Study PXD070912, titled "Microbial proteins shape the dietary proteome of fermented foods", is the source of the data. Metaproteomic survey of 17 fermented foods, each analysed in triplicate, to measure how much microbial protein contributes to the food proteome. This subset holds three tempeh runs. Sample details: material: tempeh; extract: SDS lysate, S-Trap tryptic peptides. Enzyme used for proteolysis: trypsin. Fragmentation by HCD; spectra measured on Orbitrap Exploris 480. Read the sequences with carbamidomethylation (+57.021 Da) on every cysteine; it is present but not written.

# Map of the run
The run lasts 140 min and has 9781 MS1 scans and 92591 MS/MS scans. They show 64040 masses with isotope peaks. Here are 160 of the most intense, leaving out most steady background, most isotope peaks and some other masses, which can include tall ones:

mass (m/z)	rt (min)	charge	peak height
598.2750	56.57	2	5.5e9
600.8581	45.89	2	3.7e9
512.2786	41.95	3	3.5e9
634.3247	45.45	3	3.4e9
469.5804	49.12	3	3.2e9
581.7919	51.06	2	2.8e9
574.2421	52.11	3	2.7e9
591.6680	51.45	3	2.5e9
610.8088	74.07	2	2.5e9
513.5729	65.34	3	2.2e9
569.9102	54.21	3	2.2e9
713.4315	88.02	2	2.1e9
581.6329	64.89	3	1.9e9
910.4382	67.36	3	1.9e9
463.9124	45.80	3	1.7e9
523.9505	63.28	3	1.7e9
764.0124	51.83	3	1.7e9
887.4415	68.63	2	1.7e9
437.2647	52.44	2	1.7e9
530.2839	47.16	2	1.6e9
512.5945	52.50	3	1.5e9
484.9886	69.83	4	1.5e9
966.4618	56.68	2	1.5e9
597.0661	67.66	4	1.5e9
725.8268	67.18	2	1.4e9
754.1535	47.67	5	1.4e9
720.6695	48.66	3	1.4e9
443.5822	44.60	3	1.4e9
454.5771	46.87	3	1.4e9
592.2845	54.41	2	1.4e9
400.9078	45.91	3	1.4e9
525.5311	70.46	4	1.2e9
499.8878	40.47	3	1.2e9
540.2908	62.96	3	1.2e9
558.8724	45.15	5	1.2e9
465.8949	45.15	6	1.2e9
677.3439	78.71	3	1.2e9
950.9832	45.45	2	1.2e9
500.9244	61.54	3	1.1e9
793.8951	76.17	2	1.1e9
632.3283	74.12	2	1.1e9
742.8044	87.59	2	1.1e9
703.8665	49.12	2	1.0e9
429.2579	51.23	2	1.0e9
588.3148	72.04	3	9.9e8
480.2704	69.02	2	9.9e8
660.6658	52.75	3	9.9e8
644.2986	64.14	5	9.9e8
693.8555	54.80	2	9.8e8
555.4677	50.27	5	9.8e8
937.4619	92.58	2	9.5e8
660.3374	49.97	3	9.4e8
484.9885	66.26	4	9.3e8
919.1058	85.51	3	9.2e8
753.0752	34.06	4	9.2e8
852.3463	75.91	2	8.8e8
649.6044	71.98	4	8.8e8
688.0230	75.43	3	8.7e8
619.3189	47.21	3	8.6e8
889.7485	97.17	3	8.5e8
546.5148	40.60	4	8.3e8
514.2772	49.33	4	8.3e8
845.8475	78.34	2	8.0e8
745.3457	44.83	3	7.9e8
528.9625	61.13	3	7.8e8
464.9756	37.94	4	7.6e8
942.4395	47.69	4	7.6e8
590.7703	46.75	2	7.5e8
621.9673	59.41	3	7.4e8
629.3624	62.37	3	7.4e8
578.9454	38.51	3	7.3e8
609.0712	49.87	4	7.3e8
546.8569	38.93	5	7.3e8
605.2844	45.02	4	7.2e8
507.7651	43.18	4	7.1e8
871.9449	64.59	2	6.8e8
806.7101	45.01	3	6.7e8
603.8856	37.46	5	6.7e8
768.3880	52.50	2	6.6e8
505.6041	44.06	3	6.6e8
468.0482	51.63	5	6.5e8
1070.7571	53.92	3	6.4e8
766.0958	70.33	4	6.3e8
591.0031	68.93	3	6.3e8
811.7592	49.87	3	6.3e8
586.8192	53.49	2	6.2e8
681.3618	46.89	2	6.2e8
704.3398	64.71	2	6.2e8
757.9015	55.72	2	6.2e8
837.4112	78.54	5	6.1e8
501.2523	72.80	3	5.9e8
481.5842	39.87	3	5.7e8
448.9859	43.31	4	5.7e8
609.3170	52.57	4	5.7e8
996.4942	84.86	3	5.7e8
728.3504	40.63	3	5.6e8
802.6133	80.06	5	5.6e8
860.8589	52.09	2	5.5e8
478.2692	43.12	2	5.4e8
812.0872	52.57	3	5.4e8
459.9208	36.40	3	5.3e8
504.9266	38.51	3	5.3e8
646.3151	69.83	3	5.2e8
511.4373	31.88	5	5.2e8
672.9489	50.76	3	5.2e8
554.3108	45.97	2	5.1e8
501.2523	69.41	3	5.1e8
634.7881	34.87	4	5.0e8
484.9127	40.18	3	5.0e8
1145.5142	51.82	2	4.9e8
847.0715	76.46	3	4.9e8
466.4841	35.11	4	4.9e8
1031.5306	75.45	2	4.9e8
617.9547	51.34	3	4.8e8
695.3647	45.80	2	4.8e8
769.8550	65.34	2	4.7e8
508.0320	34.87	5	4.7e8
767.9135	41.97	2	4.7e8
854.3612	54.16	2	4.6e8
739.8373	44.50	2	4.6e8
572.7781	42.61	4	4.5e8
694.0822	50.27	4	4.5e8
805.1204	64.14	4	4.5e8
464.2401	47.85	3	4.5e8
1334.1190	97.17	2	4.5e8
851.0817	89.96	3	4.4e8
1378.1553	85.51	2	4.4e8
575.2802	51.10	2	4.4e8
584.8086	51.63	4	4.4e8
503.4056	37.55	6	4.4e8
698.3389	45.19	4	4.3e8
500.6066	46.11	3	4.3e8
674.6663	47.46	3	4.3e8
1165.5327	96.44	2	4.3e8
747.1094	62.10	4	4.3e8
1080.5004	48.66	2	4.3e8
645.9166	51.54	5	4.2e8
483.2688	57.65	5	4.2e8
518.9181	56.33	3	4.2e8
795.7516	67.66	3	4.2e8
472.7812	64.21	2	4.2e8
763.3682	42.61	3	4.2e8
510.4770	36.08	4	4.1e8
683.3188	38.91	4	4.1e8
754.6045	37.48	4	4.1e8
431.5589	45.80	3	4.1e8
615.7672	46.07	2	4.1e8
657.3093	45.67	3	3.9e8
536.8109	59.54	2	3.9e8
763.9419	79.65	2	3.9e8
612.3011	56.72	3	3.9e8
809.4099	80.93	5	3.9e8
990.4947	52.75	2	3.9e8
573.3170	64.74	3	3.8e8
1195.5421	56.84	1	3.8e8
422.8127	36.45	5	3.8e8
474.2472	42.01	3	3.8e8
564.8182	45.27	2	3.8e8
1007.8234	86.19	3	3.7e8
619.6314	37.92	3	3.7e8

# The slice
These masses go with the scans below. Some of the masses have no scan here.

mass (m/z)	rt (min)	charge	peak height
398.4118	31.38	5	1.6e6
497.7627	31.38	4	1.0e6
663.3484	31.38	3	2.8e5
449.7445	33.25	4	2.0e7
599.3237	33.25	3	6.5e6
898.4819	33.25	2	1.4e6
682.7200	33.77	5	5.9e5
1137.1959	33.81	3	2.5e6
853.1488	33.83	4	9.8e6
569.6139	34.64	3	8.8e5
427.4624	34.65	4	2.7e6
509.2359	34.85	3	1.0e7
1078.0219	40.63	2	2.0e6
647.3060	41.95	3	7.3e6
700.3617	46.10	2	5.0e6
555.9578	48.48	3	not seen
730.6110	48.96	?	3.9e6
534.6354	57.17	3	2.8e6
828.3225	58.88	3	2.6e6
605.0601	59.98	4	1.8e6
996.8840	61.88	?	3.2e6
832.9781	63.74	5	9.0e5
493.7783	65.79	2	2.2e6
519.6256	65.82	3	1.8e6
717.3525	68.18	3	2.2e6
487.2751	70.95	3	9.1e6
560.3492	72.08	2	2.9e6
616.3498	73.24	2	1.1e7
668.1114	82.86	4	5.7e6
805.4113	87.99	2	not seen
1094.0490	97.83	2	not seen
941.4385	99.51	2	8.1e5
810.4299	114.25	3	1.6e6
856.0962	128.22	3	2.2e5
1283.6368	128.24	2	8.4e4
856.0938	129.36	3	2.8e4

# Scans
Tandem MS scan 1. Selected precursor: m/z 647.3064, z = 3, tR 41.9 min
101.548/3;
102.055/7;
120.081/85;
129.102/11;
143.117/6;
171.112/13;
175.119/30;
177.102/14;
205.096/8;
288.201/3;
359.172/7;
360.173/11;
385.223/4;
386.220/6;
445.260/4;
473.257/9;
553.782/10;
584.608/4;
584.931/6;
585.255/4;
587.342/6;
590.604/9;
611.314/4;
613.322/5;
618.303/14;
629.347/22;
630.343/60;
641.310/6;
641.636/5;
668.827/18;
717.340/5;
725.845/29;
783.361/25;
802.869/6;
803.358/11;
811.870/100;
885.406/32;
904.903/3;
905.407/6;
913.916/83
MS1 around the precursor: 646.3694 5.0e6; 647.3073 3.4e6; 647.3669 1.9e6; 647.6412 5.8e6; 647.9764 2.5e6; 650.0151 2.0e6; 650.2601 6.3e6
Potential peptides:
1) LGFGDNTETTQTSRQER (0.99)
Ion assignments: 102.055 -> Imm-E, 120.081 -> Imm-F, 143.117 -> a2, 171.112 -> b2, 175.119 -> y1, 177.102 -> int GF-CO, 205.096 -> int GF, 553.782 -> y9^2, 590.604 -> y15^3, 618.303 -> y10^2, 641.310 -> precursor-H2O^3, 641.636 -> precursor-NH3^3, 668.827 -> y11^2, 717.340 -> y12-NH3^2, 725.845 -> y12^2, 783.361 -> y13^2, 802.869 -> y14-H2O^2, 803.358 -> y14-NH3^2, 811.870 -> y14^2, 885.406 -> y15^2, 904.903 -> y16-H2O^2, 905.407 -> y16-NH3^2, 913.916 -> y16^2

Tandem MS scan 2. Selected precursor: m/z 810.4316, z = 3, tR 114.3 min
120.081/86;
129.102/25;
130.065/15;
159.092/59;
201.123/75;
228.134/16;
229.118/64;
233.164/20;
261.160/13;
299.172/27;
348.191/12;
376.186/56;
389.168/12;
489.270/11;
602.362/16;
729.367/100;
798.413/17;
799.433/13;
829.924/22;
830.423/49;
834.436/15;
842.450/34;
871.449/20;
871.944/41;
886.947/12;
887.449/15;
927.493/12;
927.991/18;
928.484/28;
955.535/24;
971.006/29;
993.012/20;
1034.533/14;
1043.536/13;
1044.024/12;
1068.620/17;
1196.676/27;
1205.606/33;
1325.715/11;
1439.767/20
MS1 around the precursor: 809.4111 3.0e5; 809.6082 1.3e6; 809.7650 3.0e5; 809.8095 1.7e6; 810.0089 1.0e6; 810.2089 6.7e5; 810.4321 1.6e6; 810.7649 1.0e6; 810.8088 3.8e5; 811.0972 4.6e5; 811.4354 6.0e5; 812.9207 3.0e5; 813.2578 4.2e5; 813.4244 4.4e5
Potential peptides:
1) DIFLSSVDINEGALLLPHFNSK (0.99)
Ion assignments: 120.081 -> Imm-F, 129.102 -> y1-H2O, 201.123 -> a2, 228.134 -> int IN, 229.118 -> b2, 233.164 -> int IF-CO, 261.160 -> int IF, 348.191 -> y3, 376.186 -> b3, 389.168 -> int SSVD, 489.270 -> b4, 729.367 -> y6, 834.436 -> y15^2, 842.450 -> y7, 927.493 -> y17^2, 927.991 -> y17^2+i, 928.484 -> y17^2+2i, 955.535 -> y8, 971.006 -> y18^2, 1068.620 -> y9, 1196.676 -> y11, 1325.715 -> y12, 1439.767 -> y13

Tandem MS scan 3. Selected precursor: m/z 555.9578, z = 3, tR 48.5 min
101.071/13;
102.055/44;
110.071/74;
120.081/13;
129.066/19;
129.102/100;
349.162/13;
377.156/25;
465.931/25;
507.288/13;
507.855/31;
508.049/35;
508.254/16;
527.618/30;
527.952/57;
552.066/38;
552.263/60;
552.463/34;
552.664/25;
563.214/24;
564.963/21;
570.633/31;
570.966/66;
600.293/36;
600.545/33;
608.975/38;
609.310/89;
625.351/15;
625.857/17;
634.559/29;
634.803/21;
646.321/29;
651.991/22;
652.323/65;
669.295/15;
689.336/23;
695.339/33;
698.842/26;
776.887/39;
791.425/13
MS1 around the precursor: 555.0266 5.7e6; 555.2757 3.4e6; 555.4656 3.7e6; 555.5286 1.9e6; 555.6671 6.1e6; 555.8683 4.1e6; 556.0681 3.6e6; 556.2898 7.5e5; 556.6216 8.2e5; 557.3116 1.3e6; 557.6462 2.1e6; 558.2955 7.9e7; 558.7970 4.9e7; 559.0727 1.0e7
Potential peptides:
1) LGVTMKSEEKDLMGK (0.60)
Ion assignments: 102.055 -> Imm-E, 129.102 -> y1-H2O, 698.842 -> y12^2, 776.887 -> y14^2

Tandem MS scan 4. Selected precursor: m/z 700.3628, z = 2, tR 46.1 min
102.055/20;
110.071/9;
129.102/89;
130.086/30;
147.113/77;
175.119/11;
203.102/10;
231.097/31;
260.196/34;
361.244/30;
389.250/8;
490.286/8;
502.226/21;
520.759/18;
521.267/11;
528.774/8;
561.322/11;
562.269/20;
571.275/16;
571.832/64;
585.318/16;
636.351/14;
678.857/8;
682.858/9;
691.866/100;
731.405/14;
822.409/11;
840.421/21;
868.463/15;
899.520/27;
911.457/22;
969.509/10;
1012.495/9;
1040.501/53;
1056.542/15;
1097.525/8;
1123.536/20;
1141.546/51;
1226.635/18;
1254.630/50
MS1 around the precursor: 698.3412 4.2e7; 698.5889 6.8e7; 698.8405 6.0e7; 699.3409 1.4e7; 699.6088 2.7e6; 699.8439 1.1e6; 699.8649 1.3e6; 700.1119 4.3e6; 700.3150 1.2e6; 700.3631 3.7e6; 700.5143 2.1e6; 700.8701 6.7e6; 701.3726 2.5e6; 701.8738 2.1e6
Potential peptides:
1) TELSTHNIDTIR (0.90)
Ion assignments: 102.055 -> Imm-E, 110.071 -> Imm-H, 175.119 -> y1, 203.102 -> a2, 231.097 -> b2, 389.250 -> y3, 528.774 -> y9^2, 585.318 -> y10^2, 731.405 -> y6, 868.463 -> y7, 969.509 -> y8, 1056.542 -> y9

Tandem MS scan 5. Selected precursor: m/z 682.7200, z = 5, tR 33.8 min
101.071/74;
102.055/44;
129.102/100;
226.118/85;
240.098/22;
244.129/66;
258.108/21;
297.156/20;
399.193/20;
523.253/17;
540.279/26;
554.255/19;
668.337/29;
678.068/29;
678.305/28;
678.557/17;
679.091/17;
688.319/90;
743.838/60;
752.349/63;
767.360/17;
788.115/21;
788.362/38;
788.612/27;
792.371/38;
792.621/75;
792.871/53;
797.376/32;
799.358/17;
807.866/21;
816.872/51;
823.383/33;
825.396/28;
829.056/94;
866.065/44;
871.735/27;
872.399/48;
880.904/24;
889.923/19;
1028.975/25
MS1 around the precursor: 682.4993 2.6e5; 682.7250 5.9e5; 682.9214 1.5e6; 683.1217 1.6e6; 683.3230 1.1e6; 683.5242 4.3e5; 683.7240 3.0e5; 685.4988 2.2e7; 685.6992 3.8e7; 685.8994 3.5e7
Potential peptides:
1) DKPAQQEQGQDKPAQQEQGQDEQEKGKDEL (0.90)
Ion assignments: 101.071 -> Imm-Q, 102.055 -> Imm-E, 226.118 -> b2-H2O, 240.098 -> int QE-H2O, 244.129 -> b2, 258.108 -> int QE, 297.156 -> int PAQ, 399.193 -> b7^2, 523.253 -> b5-NH3, 540.279 -> b5, 554.255 -> int PAQQE, 668.337 -> b6, 688.319 -> y12^2, 743.838 -> y13-NH3^2, 752.349 -> y13^2, 767.360 -> y20^3, 797.376 -> b7, 807.866 -> y14-H2O^2, 816.872 -> y14^2, 825.396 -> b15^2, 829.056 -> y22^3, 871.735 -> y23^3, 880.904 -> y15^2, 1028.975 -> y18^2

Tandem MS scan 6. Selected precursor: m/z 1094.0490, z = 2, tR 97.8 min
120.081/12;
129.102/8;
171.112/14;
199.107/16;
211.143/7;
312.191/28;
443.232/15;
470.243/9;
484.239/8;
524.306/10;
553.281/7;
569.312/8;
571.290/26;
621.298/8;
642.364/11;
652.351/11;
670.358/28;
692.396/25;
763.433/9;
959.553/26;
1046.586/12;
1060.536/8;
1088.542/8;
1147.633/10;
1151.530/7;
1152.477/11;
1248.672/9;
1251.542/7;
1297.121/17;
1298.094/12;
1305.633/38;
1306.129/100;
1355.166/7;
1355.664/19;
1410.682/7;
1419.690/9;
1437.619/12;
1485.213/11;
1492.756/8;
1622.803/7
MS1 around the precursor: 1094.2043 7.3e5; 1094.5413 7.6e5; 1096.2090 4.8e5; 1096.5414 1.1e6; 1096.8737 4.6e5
Potential peptides:
1) GIFTFEDETTSPVAPATLYK (0.90)
Ion assignments: 120.081 -> Imm-F, 129.102 -> y1-H2O, 171.112 -> b2, 524.306 -> y4, 692.396 -> y6, 763.433 -> y7, 959.553 -> y9, 1046.586 -> y10, 1147.633 -> y11, 1248.672 -> y12, 1492.756 -> y14

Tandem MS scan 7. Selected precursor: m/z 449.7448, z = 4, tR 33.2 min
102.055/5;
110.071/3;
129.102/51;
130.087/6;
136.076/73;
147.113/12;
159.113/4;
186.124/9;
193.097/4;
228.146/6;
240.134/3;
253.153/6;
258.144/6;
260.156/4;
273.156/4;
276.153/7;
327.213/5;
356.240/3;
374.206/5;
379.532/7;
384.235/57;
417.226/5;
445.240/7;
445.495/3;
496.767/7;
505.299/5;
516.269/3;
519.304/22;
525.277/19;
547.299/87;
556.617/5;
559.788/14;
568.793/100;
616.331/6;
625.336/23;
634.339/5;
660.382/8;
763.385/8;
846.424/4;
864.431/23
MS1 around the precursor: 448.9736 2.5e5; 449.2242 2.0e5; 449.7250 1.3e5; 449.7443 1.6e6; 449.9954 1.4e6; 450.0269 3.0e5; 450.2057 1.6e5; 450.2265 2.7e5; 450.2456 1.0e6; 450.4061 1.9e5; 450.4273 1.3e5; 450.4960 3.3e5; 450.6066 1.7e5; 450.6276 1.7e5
Potential peptides:
1) RAVGYLSGKTEETKEK (0.99)
Ion assignments: 102.055 -> Imm-E, 129.102 -> y1-H2O, 130.087 -> y1-NH3, 136.076 -> Imm-Y, 147.113 -> y1, 186.124 -> int GK, 228.146 -> b2, 253.153 -> y4^2, 258.144 -> y2-H2O, 273.156 -> int SGK, 276.153 -> y2, 327.213 -> b3, 356.240 -> a4, 374.206 -> int SGKT, 379.532 -> y10^3, 384.235 -> b4, 417.226 -> y11^3, 445.240 -> precursor-H2O^4, 445.495 -> precursor-H2O^4+i, 496.767 -> y8^2, 505.299 -> y4, 516.269 -> y9-H2O^2, 519.304 -> a5, 525.277 -> y9^2, 547.299 -> b5, 559.788 -> y10-H2O^2, 568.793 -> y10^2, 616.331 -> y5-H2O, 625.336 -> y11^2, 634.339 -> y5, 660.382 -> b6, 763.385 -> y6, 846.424 -> y7-H2O, 864.431 -> y7

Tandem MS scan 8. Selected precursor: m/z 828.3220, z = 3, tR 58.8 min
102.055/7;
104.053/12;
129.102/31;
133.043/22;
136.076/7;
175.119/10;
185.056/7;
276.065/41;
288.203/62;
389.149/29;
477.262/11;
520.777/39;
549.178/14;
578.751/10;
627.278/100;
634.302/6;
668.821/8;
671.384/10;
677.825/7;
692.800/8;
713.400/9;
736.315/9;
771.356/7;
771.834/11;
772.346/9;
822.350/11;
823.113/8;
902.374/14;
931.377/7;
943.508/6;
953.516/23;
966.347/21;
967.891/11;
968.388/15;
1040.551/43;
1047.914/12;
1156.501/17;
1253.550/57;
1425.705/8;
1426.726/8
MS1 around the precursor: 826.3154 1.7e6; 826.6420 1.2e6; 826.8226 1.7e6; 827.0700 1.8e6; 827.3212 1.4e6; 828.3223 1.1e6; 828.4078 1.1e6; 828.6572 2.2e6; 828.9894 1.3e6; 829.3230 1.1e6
Potential peptides:
1) CDLCMCTASMPPQCHCADIR (0.99)
Ion assignments: 104.053 -> Imm-M, 133.043 -> a1, 175.119 -> y1, 276.065 -> b2, 288.203 -> y2, 389.149 -> b3, 549.178 -> b4, 578.751 -> y9^2, 627.278 -> y10^2, 634.302 -> y5, 692.800 -> y11^2, 736.315 -> y12^2, 771.356 -> y6, 771.834 -> y13^2, 822.350 -> y14^2, 902.374 -> y15^2, 967.891 -> y16^2, 968.388 -> y16^2+i, 1047.914 -> y17^2, 1156.501 -> y9, 1253.550 -> y10

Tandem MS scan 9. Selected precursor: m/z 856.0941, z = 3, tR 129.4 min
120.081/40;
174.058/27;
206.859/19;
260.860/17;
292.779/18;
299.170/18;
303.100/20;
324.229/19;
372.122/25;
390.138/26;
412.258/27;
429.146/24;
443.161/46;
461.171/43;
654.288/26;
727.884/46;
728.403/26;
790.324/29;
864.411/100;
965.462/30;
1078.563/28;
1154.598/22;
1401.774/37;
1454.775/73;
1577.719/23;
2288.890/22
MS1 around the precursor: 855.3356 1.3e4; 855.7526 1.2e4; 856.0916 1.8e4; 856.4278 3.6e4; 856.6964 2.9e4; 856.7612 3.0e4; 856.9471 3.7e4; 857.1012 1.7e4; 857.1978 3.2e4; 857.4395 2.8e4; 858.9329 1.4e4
Potential peptides:
1) (ac)-MESASELVEFPLLLTPIDSNYR (0.90)
Ion assignments: 120.081 -> Imm-F, 174.058 -> b1, 303.100 -> b2, 324.229 -> int PLL, 372.122 -> b3-H2O, 390.138 -> b3, 443.161 -> b4-H2O, 461.171 -> b4, 654.288 -> y5, 790.324 -> b7, 864.411 -> y7, 965.462 -> y8, 1078.563 -> y9, 1401.774 -> y12

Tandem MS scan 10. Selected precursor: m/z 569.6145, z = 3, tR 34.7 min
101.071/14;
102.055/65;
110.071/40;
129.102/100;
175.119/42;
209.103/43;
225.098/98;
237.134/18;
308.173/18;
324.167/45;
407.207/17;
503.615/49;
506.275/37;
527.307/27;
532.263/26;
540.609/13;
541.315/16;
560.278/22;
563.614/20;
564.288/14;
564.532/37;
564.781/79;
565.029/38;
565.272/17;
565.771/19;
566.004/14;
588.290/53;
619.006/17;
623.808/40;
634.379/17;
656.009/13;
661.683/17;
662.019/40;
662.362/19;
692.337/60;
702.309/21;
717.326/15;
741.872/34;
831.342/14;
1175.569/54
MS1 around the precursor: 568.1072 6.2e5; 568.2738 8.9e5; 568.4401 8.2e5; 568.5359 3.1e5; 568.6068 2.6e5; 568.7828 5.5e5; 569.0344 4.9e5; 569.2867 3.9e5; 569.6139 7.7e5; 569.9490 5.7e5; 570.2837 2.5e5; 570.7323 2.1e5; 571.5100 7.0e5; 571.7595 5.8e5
Potential peptides:
1) SHVHAPGEEEKVMTR (0.99)
Ion assignments: 102.055 -> Imm-E, 110.071 -> Imm-H, 175.119 -> y1, 209.103 -> int HA, 225.098 -> b2, 237.134 -> int HV, 308.173 -> int VHA, 324.167 -> b3, 407.207 -> y3, 506.275 -> y4, 532.263 -> b5, 563.614 -> precursor-H2O^3, 588.290 -> y10^2, 623.808 -> y11^2, 692.337 -> y12^2, 741.872 -> y13^2, 1175.569 -> y10

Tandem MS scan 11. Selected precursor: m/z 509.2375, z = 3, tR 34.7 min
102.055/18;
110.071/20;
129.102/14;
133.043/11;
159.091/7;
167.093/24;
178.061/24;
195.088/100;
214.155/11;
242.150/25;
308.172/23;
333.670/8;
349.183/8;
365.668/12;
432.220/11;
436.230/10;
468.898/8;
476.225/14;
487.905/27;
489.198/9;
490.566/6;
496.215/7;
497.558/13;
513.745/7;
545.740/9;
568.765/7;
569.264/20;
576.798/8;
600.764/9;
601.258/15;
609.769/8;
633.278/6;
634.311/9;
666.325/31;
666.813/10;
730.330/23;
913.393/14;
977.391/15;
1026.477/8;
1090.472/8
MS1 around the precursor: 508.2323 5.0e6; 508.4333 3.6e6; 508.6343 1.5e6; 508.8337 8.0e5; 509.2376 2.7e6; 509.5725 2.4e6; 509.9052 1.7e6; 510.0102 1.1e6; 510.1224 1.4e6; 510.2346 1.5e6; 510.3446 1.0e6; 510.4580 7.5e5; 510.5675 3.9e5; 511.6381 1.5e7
Potential peptides:
1) GHLQISCPHM(ox)SSR (0.99)
Ion assignments: 110.071 -> Imm-H, 133.043 -> Imm-C(cam), 167.093 -> a2, 195.088 -> b2, 214.155 -> int LQ-CO, 242.150 -> int LQ, 308.172 -> b3, 333.670 -> y6-CH4SO^2, 349.183 -> y3, 365.668 -> y6^2, 432.220 -> y4-CH4SO, 436.230 -> b4, 487.905 -> precursor-CH4SO^3, 489.198 -> y8^2, 496.215 -> y4, 513.745 -> y9-CH4SO^2, 545.740 -> y9^2, 600.764 -> y10-H2O^2, 601.258 -> y10-NH3^2, 609.769 -> y10^2, 633.278 -> y5, 730.330 -> y6, 913.393 -> y8-CH4SO, 977.391 -> y8, 1026.477 -> y9-CH4SO, 1090.472 -> y9

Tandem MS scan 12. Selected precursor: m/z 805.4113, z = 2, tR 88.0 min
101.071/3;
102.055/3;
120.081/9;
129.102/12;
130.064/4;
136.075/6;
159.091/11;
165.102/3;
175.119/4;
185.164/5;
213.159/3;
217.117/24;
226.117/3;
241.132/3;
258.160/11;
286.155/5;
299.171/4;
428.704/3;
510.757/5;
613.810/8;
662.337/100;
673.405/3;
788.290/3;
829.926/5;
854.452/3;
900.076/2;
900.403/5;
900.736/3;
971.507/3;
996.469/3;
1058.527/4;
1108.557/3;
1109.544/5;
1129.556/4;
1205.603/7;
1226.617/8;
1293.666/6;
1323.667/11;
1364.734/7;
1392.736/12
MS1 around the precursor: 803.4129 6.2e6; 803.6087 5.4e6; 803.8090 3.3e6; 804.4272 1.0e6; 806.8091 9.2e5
Potential peptides:
1) WVPPASGELRPDVW via the M+1 peak (0.85)
Ion assignments: 102.055 -> Imm-E, 159.091 -> Imm-W, 258.160 -> a2, 286.155 -> b2, 613.810 -> y11^2, 662.337 -> y12^2, 1058.527 -> y9, 1129.556 -> y10, 1226.617 -> y11, 1323.667 -> y12

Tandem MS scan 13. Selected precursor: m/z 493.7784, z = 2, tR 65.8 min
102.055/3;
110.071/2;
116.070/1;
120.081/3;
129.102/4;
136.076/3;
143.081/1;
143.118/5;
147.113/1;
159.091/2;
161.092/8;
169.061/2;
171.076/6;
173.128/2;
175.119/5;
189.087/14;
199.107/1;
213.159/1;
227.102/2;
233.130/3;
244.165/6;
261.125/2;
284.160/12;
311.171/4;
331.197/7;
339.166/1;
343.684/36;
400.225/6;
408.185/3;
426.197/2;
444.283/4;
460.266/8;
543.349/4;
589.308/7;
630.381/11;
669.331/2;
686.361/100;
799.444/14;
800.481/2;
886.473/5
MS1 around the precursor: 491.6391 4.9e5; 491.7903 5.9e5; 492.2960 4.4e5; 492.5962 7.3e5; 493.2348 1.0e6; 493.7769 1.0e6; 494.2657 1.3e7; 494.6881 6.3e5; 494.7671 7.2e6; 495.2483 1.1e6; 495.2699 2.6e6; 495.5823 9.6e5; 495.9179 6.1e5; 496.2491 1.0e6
Potential peptides:
1) EGGLSVISPK (0.90)
Ion assignments: 102.055 -> a1, 129.102 -> y1-H2O, 147.113 -> y1, 169.061 -> b2-H2O, 244.165 -> y2, 331.197 -> y3, 339.166 -> b4-H2O, 426.197 -> b5-H2O, 444.283 -> y4, 543.349 -> y5, 630.381 -> y6, 800.481 -> y8

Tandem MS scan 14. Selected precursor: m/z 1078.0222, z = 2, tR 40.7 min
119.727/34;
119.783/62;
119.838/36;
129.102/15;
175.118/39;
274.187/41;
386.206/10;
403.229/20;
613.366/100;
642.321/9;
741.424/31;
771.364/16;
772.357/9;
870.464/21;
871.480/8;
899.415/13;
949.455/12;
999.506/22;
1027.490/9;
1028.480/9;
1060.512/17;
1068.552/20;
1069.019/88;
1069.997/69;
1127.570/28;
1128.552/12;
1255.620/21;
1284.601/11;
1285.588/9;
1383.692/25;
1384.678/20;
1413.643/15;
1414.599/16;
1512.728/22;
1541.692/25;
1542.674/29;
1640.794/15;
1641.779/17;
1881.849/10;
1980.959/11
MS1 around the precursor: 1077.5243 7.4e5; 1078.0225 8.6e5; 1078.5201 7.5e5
Potential peptides:
1) KEQQQEEQQEEQPLEVR (0.99)
Ion assignments: 175.118 -> y1, 274.187 -> y2, 386.206 -> b3, 403.229 -> y3, 613.366 -> y5, 642.321 -> b5, 741.424 -> y6, 771.364 -> b6, 870.464 -> y7, 949.455 -> y15^2, 999.506 -> y8, 1028.480 -> b8, 1069.019 -> precursor-H2O^2, 1127.570 -> y9, 1255.620 -> y10, 1285.588 -> b10, 1384.678 -> y11, 1414.599 -> b11, 1542.674 -> b12, 1641.779 -> y13, 1881.849 -> b15

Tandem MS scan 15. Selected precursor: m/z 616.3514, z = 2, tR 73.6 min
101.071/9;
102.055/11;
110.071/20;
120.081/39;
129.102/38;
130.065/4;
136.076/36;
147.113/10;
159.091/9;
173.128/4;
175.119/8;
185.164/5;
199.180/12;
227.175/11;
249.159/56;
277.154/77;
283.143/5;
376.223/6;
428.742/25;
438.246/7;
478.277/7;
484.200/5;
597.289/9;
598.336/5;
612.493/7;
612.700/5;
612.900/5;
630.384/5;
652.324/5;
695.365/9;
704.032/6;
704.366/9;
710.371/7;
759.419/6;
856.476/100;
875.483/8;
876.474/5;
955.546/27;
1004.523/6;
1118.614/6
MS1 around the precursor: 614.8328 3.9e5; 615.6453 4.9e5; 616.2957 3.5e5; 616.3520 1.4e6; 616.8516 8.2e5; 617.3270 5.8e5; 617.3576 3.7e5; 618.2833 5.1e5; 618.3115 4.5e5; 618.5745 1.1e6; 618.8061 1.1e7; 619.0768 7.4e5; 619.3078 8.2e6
Potential peptides:
1) IYVPEEQLLK (0.99)
Ion assignments: 101.071 -> Imm-Q, 102.055 -> Imm-E, 129.102 -> y1-H2O, 136.076 -> Imm-Y, 147.113 -> y1, 199.180 -> int LL-CO, 227.175 -> int LL, 249.159 -> a2, 277.154 -> b2, 376.223 -> b3, 428.742 -> y7^2, 478.277 -> y8^2, 484.200 -> int PEEQ, 597.289 -> int PEEQL, 630.384 -> y5, 710.371 -> int PEEQLL, 759.419 -> y6, 856.476 -> y7, 955.546 -> y8, 1118.614 -> y9

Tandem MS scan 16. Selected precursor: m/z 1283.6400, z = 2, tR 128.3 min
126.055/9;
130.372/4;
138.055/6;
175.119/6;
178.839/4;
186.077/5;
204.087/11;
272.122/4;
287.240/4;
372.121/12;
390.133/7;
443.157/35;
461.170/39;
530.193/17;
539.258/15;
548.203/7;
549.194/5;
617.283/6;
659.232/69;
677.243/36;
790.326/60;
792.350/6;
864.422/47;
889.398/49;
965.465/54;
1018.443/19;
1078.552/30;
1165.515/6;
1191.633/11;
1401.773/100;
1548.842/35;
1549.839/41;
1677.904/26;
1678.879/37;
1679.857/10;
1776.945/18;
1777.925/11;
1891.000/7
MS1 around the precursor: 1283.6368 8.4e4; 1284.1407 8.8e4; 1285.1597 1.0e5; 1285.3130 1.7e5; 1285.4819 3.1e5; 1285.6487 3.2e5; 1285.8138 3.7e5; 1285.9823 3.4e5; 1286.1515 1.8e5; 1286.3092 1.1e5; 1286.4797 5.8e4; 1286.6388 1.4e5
Same neutral mass as scan 9, at another charge. Recurring here: that scan's b3, b4, b7, y7, y8, y9 and y12.
Potential peptides:
1) (ac)-MESASELVEFPLLLTPIDSNYR (0.99)
Ion assignments: 175.119 -> y1, 372.121 -> b3-H2O, 390.133 -> b3, 443.157 -> b4-H2O, 461.170 -> b4, 530.193 -> b5-H2O, 539.258 -> y4, 548.203 -> b5, 659.232 -> b6-H2O, 677.243 -> b6, 790.326 -> b7, 864.422 -> y7, 889.398 -> b8, 965.465 -> y8, 1018.443 -> b9, 1078.552 -> y9, 1165.515 -> b10, 1191.633 -> y10, 1401.773 -> y12, 1548.842 -> y13, 1549.839 -> y13+i, 1776.945 -> y15

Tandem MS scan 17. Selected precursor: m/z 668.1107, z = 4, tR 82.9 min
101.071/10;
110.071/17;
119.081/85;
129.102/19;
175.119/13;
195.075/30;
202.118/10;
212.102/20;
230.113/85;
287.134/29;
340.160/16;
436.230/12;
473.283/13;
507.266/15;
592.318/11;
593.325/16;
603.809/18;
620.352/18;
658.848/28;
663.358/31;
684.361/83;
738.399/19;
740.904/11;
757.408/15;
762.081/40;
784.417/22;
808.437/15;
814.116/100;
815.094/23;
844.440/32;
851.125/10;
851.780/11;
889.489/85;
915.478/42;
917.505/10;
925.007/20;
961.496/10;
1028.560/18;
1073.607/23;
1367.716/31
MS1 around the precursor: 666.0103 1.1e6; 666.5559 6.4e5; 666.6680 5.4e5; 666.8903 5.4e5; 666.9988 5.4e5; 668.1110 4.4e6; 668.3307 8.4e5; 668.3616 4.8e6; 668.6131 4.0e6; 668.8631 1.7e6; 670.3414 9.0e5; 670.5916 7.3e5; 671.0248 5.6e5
Potential peptides:
1) TQGVAGLGHAPISLPNQLASHFGLQR (0.99)
Ion assignments: 101.071 -> Imm-Q, 110.071 -> Imm-H, 175.119 -> y1, 202.118 -> a2, 212.102 -> b2-H2O, 230.113 -> b2, 287.134 -> b3, 340.160 -> int PNQ, 473.283 -> y4, 593.325 -> y16^3, 620.352 -> y5, 684.361 -> b8, 738.399 -> y21^3, 740.904 -> y13^2, 757.408 -> y6, 762.081 -> y22^3, 784.417 -> y14^2, 814.116 -> y24^3, 844.440 -> y7, 889.489 -> y16^2, 915.478 -> y8, 925.007 -> y17^2, 1028.560 -> y9, 1367.716 -> y12

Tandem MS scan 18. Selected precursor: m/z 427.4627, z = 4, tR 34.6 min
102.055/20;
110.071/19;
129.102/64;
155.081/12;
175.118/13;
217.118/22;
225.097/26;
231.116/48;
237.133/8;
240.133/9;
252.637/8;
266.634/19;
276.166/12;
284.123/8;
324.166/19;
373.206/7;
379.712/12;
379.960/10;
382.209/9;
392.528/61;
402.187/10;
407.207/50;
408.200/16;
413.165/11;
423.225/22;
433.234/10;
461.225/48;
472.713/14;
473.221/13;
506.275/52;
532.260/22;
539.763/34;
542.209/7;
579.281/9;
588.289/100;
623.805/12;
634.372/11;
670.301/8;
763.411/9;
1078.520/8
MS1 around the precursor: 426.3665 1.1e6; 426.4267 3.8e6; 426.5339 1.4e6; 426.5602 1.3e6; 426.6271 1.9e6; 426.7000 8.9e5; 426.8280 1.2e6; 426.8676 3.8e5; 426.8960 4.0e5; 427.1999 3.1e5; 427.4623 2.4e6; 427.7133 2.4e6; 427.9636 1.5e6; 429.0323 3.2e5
Same neutral mass as scan 10, at another charge and at about the same time. Shared peaks include scan 10's b2, b3, b5, y1, y3, y4, y10^2 and y11^2.
Potential peptides:
1) SHVHAPGEEEKVMTR (0.99)
Ion assignments: 102.055 -> Imm-E, 110.071 -> Imm-H, 155.081 -> int PG, 175.118 -> y1, 225.097 -> b2, 231.116 -> b4^2, 237.133 -> int HV, 266.634 -> b5^2, 276.166 -> y2, 284.123 -> int PGE, 324.166 -> b3, 373.206 -> y6-H2O^2, 382.209 -> y6^2, 392.528 -> y10^3, 407.207 -> y3, 413.165 -> int PGEE, 461.225 -> b4, 472.713 -> b9^2, 506.275 -> y4, 532.260 -> b5, 539.763 -> y9^2, 542.209 -> int PGEEE, 579.281 -> y10-H2O^2, 588.289 -> y10^2, 623.805 -> y11^2, 634.372 -> y5, 670.301 -> int PGEEEK, 763.411 -> y6, 1078.520 -> y9

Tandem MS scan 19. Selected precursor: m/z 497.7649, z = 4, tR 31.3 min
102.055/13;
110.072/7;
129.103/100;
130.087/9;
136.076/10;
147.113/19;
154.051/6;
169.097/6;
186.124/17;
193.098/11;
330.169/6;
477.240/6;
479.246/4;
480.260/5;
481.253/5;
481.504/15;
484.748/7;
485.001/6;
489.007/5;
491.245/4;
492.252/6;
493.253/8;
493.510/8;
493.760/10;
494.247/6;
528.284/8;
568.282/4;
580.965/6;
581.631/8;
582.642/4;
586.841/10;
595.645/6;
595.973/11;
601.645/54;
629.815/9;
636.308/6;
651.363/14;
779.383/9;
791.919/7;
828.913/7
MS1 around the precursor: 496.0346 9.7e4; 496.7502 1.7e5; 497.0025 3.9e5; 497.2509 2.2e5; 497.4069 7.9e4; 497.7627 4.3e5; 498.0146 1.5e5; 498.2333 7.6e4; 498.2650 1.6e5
Potential peptides:
1) GKGYGSHESAGGRGDKVVVK (0.90)
Ion assignments: 102.055 -> Imm-E, 110.072 -> Imm-H, 129.103 -> y1-H2O, 130.087 -> y1-NH3, 136.076 -> Imm-Y, 147.113 -> y1, 169.097 -> b2-NH3, 186.124 -> b2, 480.260 -> y14^3, 493.510 -> precursor-NH3^4, 493.760 -> precursor-NH3^4+i, 528.284 -> y16^3, 581.631 -> b18^3, 582.642 -> y17^3, 586.841 -> y12^2, 601.645 -> y18^3, 651.363 -> y13^2, 791.919 -> y16^2

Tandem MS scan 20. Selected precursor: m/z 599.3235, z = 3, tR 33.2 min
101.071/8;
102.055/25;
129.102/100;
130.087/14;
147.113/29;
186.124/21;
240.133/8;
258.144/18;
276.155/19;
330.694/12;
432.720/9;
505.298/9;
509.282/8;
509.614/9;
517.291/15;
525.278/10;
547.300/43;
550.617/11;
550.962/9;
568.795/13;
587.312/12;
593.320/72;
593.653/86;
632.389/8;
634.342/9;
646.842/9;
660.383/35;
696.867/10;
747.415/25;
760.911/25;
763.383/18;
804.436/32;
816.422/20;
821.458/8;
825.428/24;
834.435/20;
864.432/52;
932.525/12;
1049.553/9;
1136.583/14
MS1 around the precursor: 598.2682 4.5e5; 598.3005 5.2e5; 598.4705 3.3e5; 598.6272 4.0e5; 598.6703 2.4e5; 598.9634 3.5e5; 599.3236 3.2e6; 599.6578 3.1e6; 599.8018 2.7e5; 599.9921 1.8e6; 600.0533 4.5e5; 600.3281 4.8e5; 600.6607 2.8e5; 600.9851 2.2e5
The same neutral mass as scan 7, at another charge and at about the same time. Shared peaks include scan 7's y1, y2, y4, y5, y6, y7, y9^2 and y10^2.
Potential peptides:
1) RAVGYLSGKTEETKEK (0.99)
Ion assignments: 102.055 -> Imm-E, 129.102 -> y1-H2O, 130.087 -> y1-NH3, 147.113 -> y1, 186.124 -> int GK, 258.144 -> y2-H2O, 276.155 -> y2, 330.694 -> b6^2, 432.720 -> y7^2, 505.298 -> y4, 517.291 -> b10^2, 525.278 -> y9^2, 547.300 -> b5, 568.795 -> y10^2, 593.320 -> precursor-H2O^3, 593.653 -> precursor-NH3^3, 632.389 -> a6, 634.342 -> y5, 660.383 -> b6, 696.867 -> b13^2, 747.415 -> b7, 760.911 -> b14^2, 763.383 -> y6, 804.436 -> b8, 816.422 -> b15-H2O^2, 825.428 -> b15^2, 864.432 -> y7, 932.525 -> b9, 1049.553 -> y9, 1136.583 -> y10

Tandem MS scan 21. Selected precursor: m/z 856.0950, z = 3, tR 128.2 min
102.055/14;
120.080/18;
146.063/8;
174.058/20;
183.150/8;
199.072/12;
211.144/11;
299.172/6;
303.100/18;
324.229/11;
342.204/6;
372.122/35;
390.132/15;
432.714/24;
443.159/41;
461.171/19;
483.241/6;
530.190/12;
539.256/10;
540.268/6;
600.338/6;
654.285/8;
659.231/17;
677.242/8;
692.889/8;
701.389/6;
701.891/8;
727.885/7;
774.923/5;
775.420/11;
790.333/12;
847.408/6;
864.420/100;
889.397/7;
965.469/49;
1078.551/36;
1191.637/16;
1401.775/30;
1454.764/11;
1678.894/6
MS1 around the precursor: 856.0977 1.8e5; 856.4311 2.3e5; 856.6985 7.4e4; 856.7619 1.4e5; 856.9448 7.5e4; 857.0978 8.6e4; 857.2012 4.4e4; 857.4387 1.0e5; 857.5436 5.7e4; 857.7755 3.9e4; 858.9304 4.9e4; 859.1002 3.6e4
Same neutral mass as scan 16, at another charge and at about the same time. The peaks in common include scan 16's b7, b8, y4, y7, y8, y9, y10 and y12.
Potential peptides:
1) (ac)-MESASELVEFPLLLTPIDSNYR (0.99)
Ion assignments: 102.055 -> Imm-E, 120.080 -> Imm-F, 146.063 -> a1, 174.058 -> b1, 183.150 -> int PL-CO, 211.144 -> int PL, 303.100 -> b2, 324.229 -> int PLL, 342.204 -> int ELV, 372.122 -> b3-H2O, 390.132 -> b3, 432.714 -> y7^2, 443.159 -> b4-H2O, 461.171 -> b4, 483.241 -> y8^2, 530.190 -> b5-H2O, 539.256 -> y4, 654.285 -> y5, 659.231 -> b6-H2O, 677.242 -> b6, 701.389 -> y12^2, 701.891 -> y12^2+i, 774.923 -> y13^2, 790.333 -> b7, 864.420 -> y7, 889.397 -> b8, 965.469 -> y8, 1078.551 -> y9, 1191.637 -> y10, 1401.775 -> y12

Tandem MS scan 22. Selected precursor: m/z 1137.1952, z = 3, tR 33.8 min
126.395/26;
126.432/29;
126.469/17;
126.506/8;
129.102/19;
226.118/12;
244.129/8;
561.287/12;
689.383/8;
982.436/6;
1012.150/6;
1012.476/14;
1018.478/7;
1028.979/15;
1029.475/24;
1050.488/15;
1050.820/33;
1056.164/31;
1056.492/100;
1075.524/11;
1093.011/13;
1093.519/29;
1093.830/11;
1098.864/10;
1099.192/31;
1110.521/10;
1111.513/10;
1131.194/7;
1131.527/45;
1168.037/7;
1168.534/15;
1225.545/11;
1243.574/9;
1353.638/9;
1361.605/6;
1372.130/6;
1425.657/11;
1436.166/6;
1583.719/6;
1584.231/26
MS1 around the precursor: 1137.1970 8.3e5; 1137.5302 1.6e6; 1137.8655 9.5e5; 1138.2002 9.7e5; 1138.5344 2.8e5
Potential peptides:
1) DKPAQQEQGQDKPAQQEQGQDEQEKGKDEL (0.60)
Ion assignments: 226.118 -> b2-H2O, 244.129 -> b2, 561.287 -> y5, 689.383 -> y6, 1028.979 -> y18^2, 1029.475 -> y18^2+i, 1075.524 -> y9, 1093.011 -> y19^2, 1093.519 -> y19^2+i, 1110.521 -> b10, 1131.194 -> precursor-H2O^3, 1131.527 -> precursor-NH3^3, 1168.037 -> b21^2, 1168.534 -> b21^2+i, 1225.545 -> b11, 1353.638 -> b12, 1583.719 -> y28^2

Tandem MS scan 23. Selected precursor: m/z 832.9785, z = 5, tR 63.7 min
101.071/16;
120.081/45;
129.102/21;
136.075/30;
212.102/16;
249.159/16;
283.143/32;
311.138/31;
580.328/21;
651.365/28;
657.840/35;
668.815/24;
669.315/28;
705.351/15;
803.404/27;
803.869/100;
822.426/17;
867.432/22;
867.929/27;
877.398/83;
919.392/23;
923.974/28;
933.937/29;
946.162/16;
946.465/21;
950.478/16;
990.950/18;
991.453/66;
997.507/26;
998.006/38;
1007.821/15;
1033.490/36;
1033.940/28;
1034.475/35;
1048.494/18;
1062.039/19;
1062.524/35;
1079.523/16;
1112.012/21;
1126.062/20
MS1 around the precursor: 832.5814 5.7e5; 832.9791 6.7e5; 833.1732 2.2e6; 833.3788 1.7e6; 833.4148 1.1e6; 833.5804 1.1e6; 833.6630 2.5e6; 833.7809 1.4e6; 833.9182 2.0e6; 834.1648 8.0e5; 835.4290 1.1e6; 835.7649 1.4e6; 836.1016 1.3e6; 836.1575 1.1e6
Potential peptides:
1) ASAPAEAAPAKPDASAAEDDDDLDLFGDETEEDKKAAEER (0.60)
Ion assignments: 120.081 -> Imm-F, 212.102 -> b3-H2O, 669.315 -> b8, 803.869 -> y14^2, 877.398 -> y15^2, 933.937 -> y16^2, 991.453 -> y17^2, 1033.940 -> b22^2
Looks chimeric with: RFYLAGNQEQEFLQYQPQKQQGGTQSQK, 4+, precursor 833.16. Ions: 705.351 -> y7, 822.426 -> b7, 950.478 -> b8, 1079.523 -> b9

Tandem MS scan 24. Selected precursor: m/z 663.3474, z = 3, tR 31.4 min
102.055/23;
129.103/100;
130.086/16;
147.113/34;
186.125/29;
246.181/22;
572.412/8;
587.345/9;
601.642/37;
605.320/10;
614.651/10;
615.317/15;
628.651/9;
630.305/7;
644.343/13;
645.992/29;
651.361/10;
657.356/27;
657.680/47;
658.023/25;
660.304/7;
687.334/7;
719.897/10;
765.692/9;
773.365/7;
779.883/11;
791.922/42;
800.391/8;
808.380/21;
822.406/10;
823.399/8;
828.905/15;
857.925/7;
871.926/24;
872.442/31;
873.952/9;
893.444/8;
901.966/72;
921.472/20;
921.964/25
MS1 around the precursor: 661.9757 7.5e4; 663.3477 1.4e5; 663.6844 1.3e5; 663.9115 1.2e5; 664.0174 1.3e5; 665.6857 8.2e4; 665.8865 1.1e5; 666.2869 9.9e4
The same neutral mass as scan 19, at another charge and at about the same time. Recurring here: scan 19's b2, y1, y13^2, y16^2 and y18^3.
Potential peptides:
1) GKGYGSHESAGGRGDKVVVK (0.90)
Ion assignments: 102.055 -> Imm-E, 129.103 -> y1-H2O, 130.086 -> y1-NH3, 147.113 -> y1, 186.125 -> b2, 246.181 -> y2, 572.412 -> y5, 601.642 -> y18^3, 644.343 -> y19^3, 651.361 -> y13^2, 657.356 -> precursor-H2O^3, 657.680 -> precursor-NH3^3, 687.334 -> b7, 719.897 -> y14^2, 791.922 -> y16^2, 822.406 -> b17^2, 871.926 -> b18^2, 893.444 -> y18-NH3^2, 901.966 -> y18^2, 921.472 -> b19^2

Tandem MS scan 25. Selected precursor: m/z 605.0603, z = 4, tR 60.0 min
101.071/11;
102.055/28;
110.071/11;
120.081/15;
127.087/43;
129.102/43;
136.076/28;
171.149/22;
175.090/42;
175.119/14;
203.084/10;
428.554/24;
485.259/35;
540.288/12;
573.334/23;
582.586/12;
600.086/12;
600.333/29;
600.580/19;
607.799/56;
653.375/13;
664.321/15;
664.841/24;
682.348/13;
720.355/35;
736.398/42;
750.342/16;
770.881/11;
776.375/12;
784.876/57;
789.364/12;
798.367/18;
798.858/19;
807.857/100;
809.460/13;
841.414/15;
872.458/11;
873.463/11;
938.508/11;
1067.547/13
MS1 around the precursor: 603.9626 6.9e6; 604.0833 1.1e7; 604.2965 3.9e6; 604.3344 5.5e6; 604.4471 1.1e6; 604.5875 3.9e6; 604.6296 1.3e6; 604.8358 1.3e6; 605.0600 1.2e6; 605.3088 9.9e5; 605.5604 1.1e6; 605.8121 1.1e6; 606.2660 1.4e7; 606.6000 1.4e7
Potential peptides: not identified

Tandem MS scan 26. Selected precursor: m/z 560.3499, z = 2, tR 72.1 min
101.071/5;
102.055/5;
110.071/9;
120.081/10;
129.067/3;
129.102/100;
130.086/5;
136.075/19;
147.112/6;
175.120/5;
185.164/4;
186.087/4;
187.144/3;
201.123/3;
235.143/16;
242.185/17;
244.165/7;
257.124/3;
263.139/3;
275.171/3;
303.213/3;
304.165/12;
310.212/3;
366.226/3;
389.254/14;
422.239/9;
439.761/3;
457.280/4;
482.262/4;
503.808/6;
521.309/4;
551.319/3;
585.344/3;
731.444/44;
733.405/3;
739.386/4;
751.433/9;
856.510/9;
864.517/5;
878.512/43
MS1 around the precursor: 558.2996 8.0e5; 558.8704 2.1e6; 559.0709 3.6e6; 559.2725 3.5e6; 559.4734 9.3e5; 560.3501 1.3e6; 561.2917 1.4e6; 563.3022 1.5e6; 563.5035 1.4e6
Potential peptides:
1) IKFPLVFQK (0.90)
Ion assignments: 101.071 -> Imm-Q, 120.081 -> Imm-F, 129.102 -> y1-H2O, 130.086 -> y1-NH3, 147.112 -> y1, 235.143 -> b4-NH3^2, 242.185 -> b2, 275.171 -> y2, 310.212 -> int PLV, 366.226 -> y6^2, 389.254 -> b3, 422.239 -> y3, 439.761 -> y7^2, 457.280 -> int FPLV, 503.808 -> y8^2, 521.309 -> y4, 731.444 -> y6, 878.512 -> y7

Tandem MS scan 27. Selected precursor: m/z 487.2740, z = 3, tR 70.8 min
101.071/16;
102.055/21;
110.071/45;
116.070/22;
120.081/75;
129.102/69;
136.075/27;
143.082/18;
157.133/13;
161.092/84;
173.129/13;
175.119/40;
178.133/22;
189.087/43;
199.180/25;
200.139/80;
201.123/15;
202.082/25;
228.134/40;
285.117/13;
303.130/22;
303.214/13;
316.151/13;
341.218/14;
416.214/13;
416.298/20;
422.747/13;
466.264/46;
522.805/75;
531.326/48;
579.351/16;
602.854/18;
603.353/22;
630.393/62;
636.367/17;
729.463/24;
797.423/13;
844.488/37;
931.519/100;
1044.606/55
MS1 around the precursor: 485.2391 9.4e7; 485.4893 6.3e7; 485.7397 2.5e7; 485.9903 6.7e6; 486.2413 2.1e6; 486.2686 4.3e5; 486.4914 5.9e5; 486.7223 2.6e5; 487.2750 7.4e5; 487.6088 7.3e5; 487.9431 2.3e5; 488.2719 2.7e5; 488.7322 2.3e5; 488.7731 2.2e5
Potential peptides: no reliable match

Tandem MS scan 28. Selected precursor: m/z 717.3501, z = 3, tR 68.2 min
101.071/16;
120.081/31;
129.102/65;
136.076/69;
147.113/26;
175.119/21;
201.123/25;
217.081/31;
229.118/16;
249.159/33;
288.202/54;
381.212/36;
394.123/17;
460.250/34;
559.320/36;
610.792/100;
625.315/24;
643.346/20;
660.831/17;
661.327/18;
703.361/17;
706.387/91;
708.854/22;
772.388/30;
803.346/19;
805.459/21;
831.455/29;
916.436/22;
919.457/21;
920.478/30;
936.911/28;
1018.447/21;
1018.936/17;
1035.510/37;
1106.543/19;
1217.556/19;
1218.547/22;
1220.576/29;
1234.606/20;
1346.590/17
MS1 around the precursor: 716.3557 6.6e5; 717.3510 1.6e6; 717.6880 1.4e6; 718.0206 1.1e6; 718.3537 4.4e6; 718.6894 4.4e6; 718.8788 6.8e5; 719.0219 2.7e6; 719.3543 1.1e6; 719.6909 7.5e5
Potential peptides:
1) TDESKQNIGAADDVFVGDIR (0.99)
Ion assignments: 101.071 -> Imm-Q, 120.081 -> Imm-F, 175.119 -> y1, 217.081 -> b2, 288.202 -> y2, 460.250 -> y4, 559.320 -> y5, 706.387 -> y6, 803.346 -> b7, 805.459 -> y7, 916.436 -> b8, 920.478 -> y8, 1035.510 -> y9, 1106.543 -> y10, 1234.606 -> y12

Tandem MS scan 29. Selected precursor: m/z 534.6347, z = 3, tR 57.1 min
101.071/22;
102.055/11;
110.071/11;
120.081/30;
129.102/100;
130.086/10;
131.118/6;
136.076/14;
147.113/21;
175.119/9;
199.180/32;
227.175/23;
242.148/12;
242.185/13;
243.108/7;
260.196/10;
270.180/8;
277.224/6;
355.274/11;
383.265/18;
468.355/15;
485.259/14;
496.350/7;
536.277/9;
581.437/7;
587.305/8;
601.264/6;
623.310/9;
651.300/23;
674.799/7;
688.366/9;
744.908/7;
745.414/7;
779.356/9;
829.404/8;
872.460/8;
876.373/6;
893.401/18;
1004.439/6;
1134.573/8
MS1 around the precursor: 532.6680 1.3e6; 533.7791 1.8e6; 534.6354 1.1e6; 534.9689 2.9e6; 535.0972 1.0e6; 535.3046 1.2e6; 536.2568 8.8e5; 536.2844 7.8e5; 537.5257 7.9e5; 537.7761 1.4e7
Potential peptides:
1) IKLLIQNQDEM(ox)IK (0.99)
Ion assignments: 101.071 -> Imm-Q, 102.055 -> Imm-E, 129.102 -> y1-H2O, 130.086 -> y1-NH3, 147.113 -> y1, 242.185 -> b2, 260.196 -> y2, 355.274 -> b3, 468.355 -> b4, 536.277 -> y4, 581.437 -> b5, 587.305 -> y5-CH4SO, 651.300 -> y5, 744.908 -> y12^2, 745.414 -> y12^2+i, 779.356 -> y6, 829.404 -> y7-CH4SO, 876.373 -> y7-NH3, 893.401 -> y7, 1004.439 -> y8-NH3

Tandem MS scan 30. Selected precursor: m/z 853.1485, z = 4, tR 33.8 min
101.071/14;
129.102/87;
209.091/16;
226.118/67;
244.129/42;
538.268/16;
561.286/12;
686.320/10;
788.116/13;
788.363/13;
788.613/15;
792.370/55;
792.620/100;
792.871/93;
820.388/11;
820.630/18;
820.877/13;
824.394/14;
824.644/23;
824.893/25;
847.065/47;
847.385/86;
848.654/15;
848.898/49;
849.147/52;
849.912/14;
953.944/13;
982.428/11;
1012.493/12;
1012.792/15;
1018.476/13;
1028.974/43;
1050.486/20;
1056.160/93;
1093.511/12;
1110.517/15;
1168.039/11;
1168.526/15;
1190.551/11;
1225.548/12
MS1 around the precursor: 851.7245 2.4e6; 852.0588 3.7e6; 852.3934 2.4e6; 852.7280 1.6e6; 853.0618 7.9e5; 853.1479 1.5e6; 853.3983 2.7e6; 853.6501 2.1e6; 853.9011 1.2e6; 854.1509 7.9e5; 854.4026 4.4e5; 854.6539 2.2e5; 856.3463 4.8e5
Potential peptides:
1) DKPAQQEQGQDKPAQQEQGQDEQEKGKDEL (0.90)
Ion assignments: 101.071 -> Imm-Q, 226.118 -> b2-H2O, 244.129 -> b2, 538.268 -> y9^2, 561.286 -> y5, 686.320 -> y18^3, 792.370 -> y28^4, 792.620 -> y28^4+i, 792.871 -> y28^4+2i, 824.394 -> y29^4, 824.644 -> y29^4+i, 824.893 -> y29^4+2i, 848.654 -> precursor-H2O^4, 848.898 -> precursor-NH3^4, 849.147 -> precursor-NH3^4+i, 953.944 -> b17^2, 1028.974 -> y18^2, 1050.486 -> b28^3, 1056.160 -> y28^3, 1093.511 -> b29^3, 1110.517 -> b10, 1168.039 -> b21^2, 1190.551 -> y10, 1225.548 -> b11

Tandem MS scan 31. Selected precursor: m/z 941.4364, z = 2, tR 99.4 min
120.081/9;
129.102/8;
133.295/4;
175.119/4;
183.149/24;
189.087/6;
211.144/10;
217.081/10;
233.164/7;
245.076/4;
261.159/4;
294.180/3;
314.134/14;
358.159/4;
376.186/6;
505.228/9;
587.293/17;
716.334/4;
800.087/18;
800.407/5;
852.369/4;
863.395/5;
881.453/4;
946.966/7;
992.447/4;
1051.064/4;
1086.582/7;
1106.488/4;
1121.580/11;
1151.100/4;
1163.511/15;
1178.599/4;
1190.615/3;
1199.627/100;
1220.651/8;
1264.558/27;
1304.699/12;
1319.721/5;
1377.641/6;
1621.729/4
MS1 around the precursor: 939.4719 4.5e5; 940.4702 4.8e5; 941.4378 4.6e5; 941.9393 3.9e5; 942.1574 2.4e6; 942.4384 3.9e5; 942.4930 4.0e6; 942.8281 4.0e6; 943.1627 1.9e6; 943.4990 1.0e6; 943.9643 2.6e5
Potential peptides:
1) LFDEITGNEFEPWER (0.99)
Ion assignments: 120.081 -> Imm-F, 175.119 -> y1, 233.164 -> a2, 261.159 -> b2, 358.159 -> int DEI, 376.186 -> b3, 505.228 -> b4, 587.293 -> y4, 716.334 -> y5, 863.395 -> y6, 992.447 -> y7, 1106.488 -> y8, 1163.511 -> y9, 1264.558 -> y10, 1377.641 -> y11
Looks chimeric with: SEPIPEANDEPVKVVVGNSLEDIVFK, 3+, precursor 942.16. Ions: 217.081 -> b2, 294.180 -> y2, 314.134 -> b3, 1121.580 -> y10, 1220.651 -> y11, 1319.721 -> y12

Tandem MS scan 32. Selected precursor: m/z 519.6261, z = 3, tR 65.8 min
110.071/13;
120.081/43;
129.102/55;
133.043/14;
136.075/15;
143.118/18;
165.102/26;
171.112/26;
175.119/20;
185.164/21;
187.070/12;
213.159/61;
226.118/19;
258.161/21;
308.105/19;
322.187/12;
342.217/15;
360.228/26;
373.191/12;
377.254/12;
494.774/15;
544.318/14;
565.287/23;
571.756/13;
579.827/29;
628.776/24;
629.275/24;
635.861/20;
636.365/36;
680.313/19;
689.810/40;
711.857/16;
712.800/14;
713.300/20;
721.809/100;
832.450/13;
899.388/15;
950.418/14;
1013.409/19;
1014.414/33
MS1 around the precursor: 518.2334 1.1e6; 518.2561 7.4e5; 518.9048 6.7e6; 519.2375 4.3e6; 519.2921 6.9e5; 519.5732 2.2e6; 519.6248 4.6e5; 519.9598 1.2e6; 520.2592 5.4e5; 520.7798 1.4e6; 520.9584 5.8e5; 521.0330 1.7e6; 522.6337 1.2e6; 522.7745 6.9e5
Potential peptides:
1) GDILAVGVTEKDLAR (0.90)
Ion assignments: 175.119 -> y1, 342.217 -> y3-NH3, 494.774 -> y9^2, 579.827 -> y11^2, 636.365 -> y12^2, 832.450 -> y7

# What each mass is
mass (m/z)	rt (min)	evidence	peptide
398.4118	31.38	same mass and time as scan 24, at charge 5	GKGYGSHESAGGRGDKVVVK
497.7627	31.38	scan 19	GKGYGSHESAGGRGDKVVVK
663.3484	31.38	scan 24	GKGYGSHESAGGRGDKVVVK
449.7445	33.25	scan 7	RAVGYLSGKTEETKEK
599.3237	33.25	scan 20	RAVGYLSGKTEETKEK
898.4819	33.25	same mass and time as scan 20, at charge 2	RAVGYLSGKTEETKEK
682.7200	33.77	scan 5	DKPAQQEQGQDKPAQQEQGQDEQEKGKDEL
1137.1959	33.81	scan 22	DKPAQQEQGQDKPAQQEQGQDEQEKGKDEL (uncertain)
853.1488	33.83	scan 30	DKPAQQEQGQDKPAQQEQGQDEQEKGKDEL
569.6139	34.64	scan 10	SHVHAPGEEEKVMTR
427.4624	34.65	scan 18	SHVHAPGEEEKVMTR
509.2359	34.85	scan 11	GHLQISCPHM(ox)SSR
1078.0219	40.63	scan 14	KEQQQEEQQEEQPLEVR
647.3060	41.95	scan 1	LGFGDNTETTQTSRQER
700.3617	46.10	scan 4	TELSTHNIDTIR
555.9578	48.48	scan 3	LGVTMKSEEKDLMGK (uncertain)
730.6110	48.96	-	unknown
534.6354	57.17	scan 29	IKLLIQNQDEM(ox)IK
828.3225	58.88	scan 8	CDLCMCTASMPPQCHCADIR
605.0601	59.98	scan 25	unknown
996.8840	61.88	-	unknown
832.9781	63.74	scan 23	ASAPAEAAPAKPDASAAEDDDDLDLFGDETEEDKKAAEER (uncertain)
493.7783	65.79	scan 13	EGGLSVISPK
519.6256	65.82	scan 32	GDILAVGVTEKDLAR
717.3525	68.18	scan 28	TDESKQNIGAADDVFVGDIR
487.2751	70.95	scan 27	unknown
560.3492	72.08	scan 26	IKFPLVFQK
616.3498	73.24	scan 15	IYVPEEQLLK
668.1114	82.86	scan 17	TQGVAGLGHAPISLPNQLASHFGLQR
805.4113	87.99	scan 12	WVPPASGELRPDVW via the M+1 peak
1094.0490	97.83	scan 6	GIFTFEDETTSPVAPATLYK
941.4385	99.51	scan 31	LFDEITGNEFEPWER
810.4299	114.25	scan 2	DIFLSSVDINEGALLLPHFNSK
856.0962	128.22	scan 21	(ac)-MESASELVEFPLLLTPIDSNYR
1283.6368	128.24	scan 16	(ac)-MESASELVEFPLLLTPIDSNYR
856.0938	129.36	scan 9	(ac)-MESASELVEFPLLLTPIDSNYR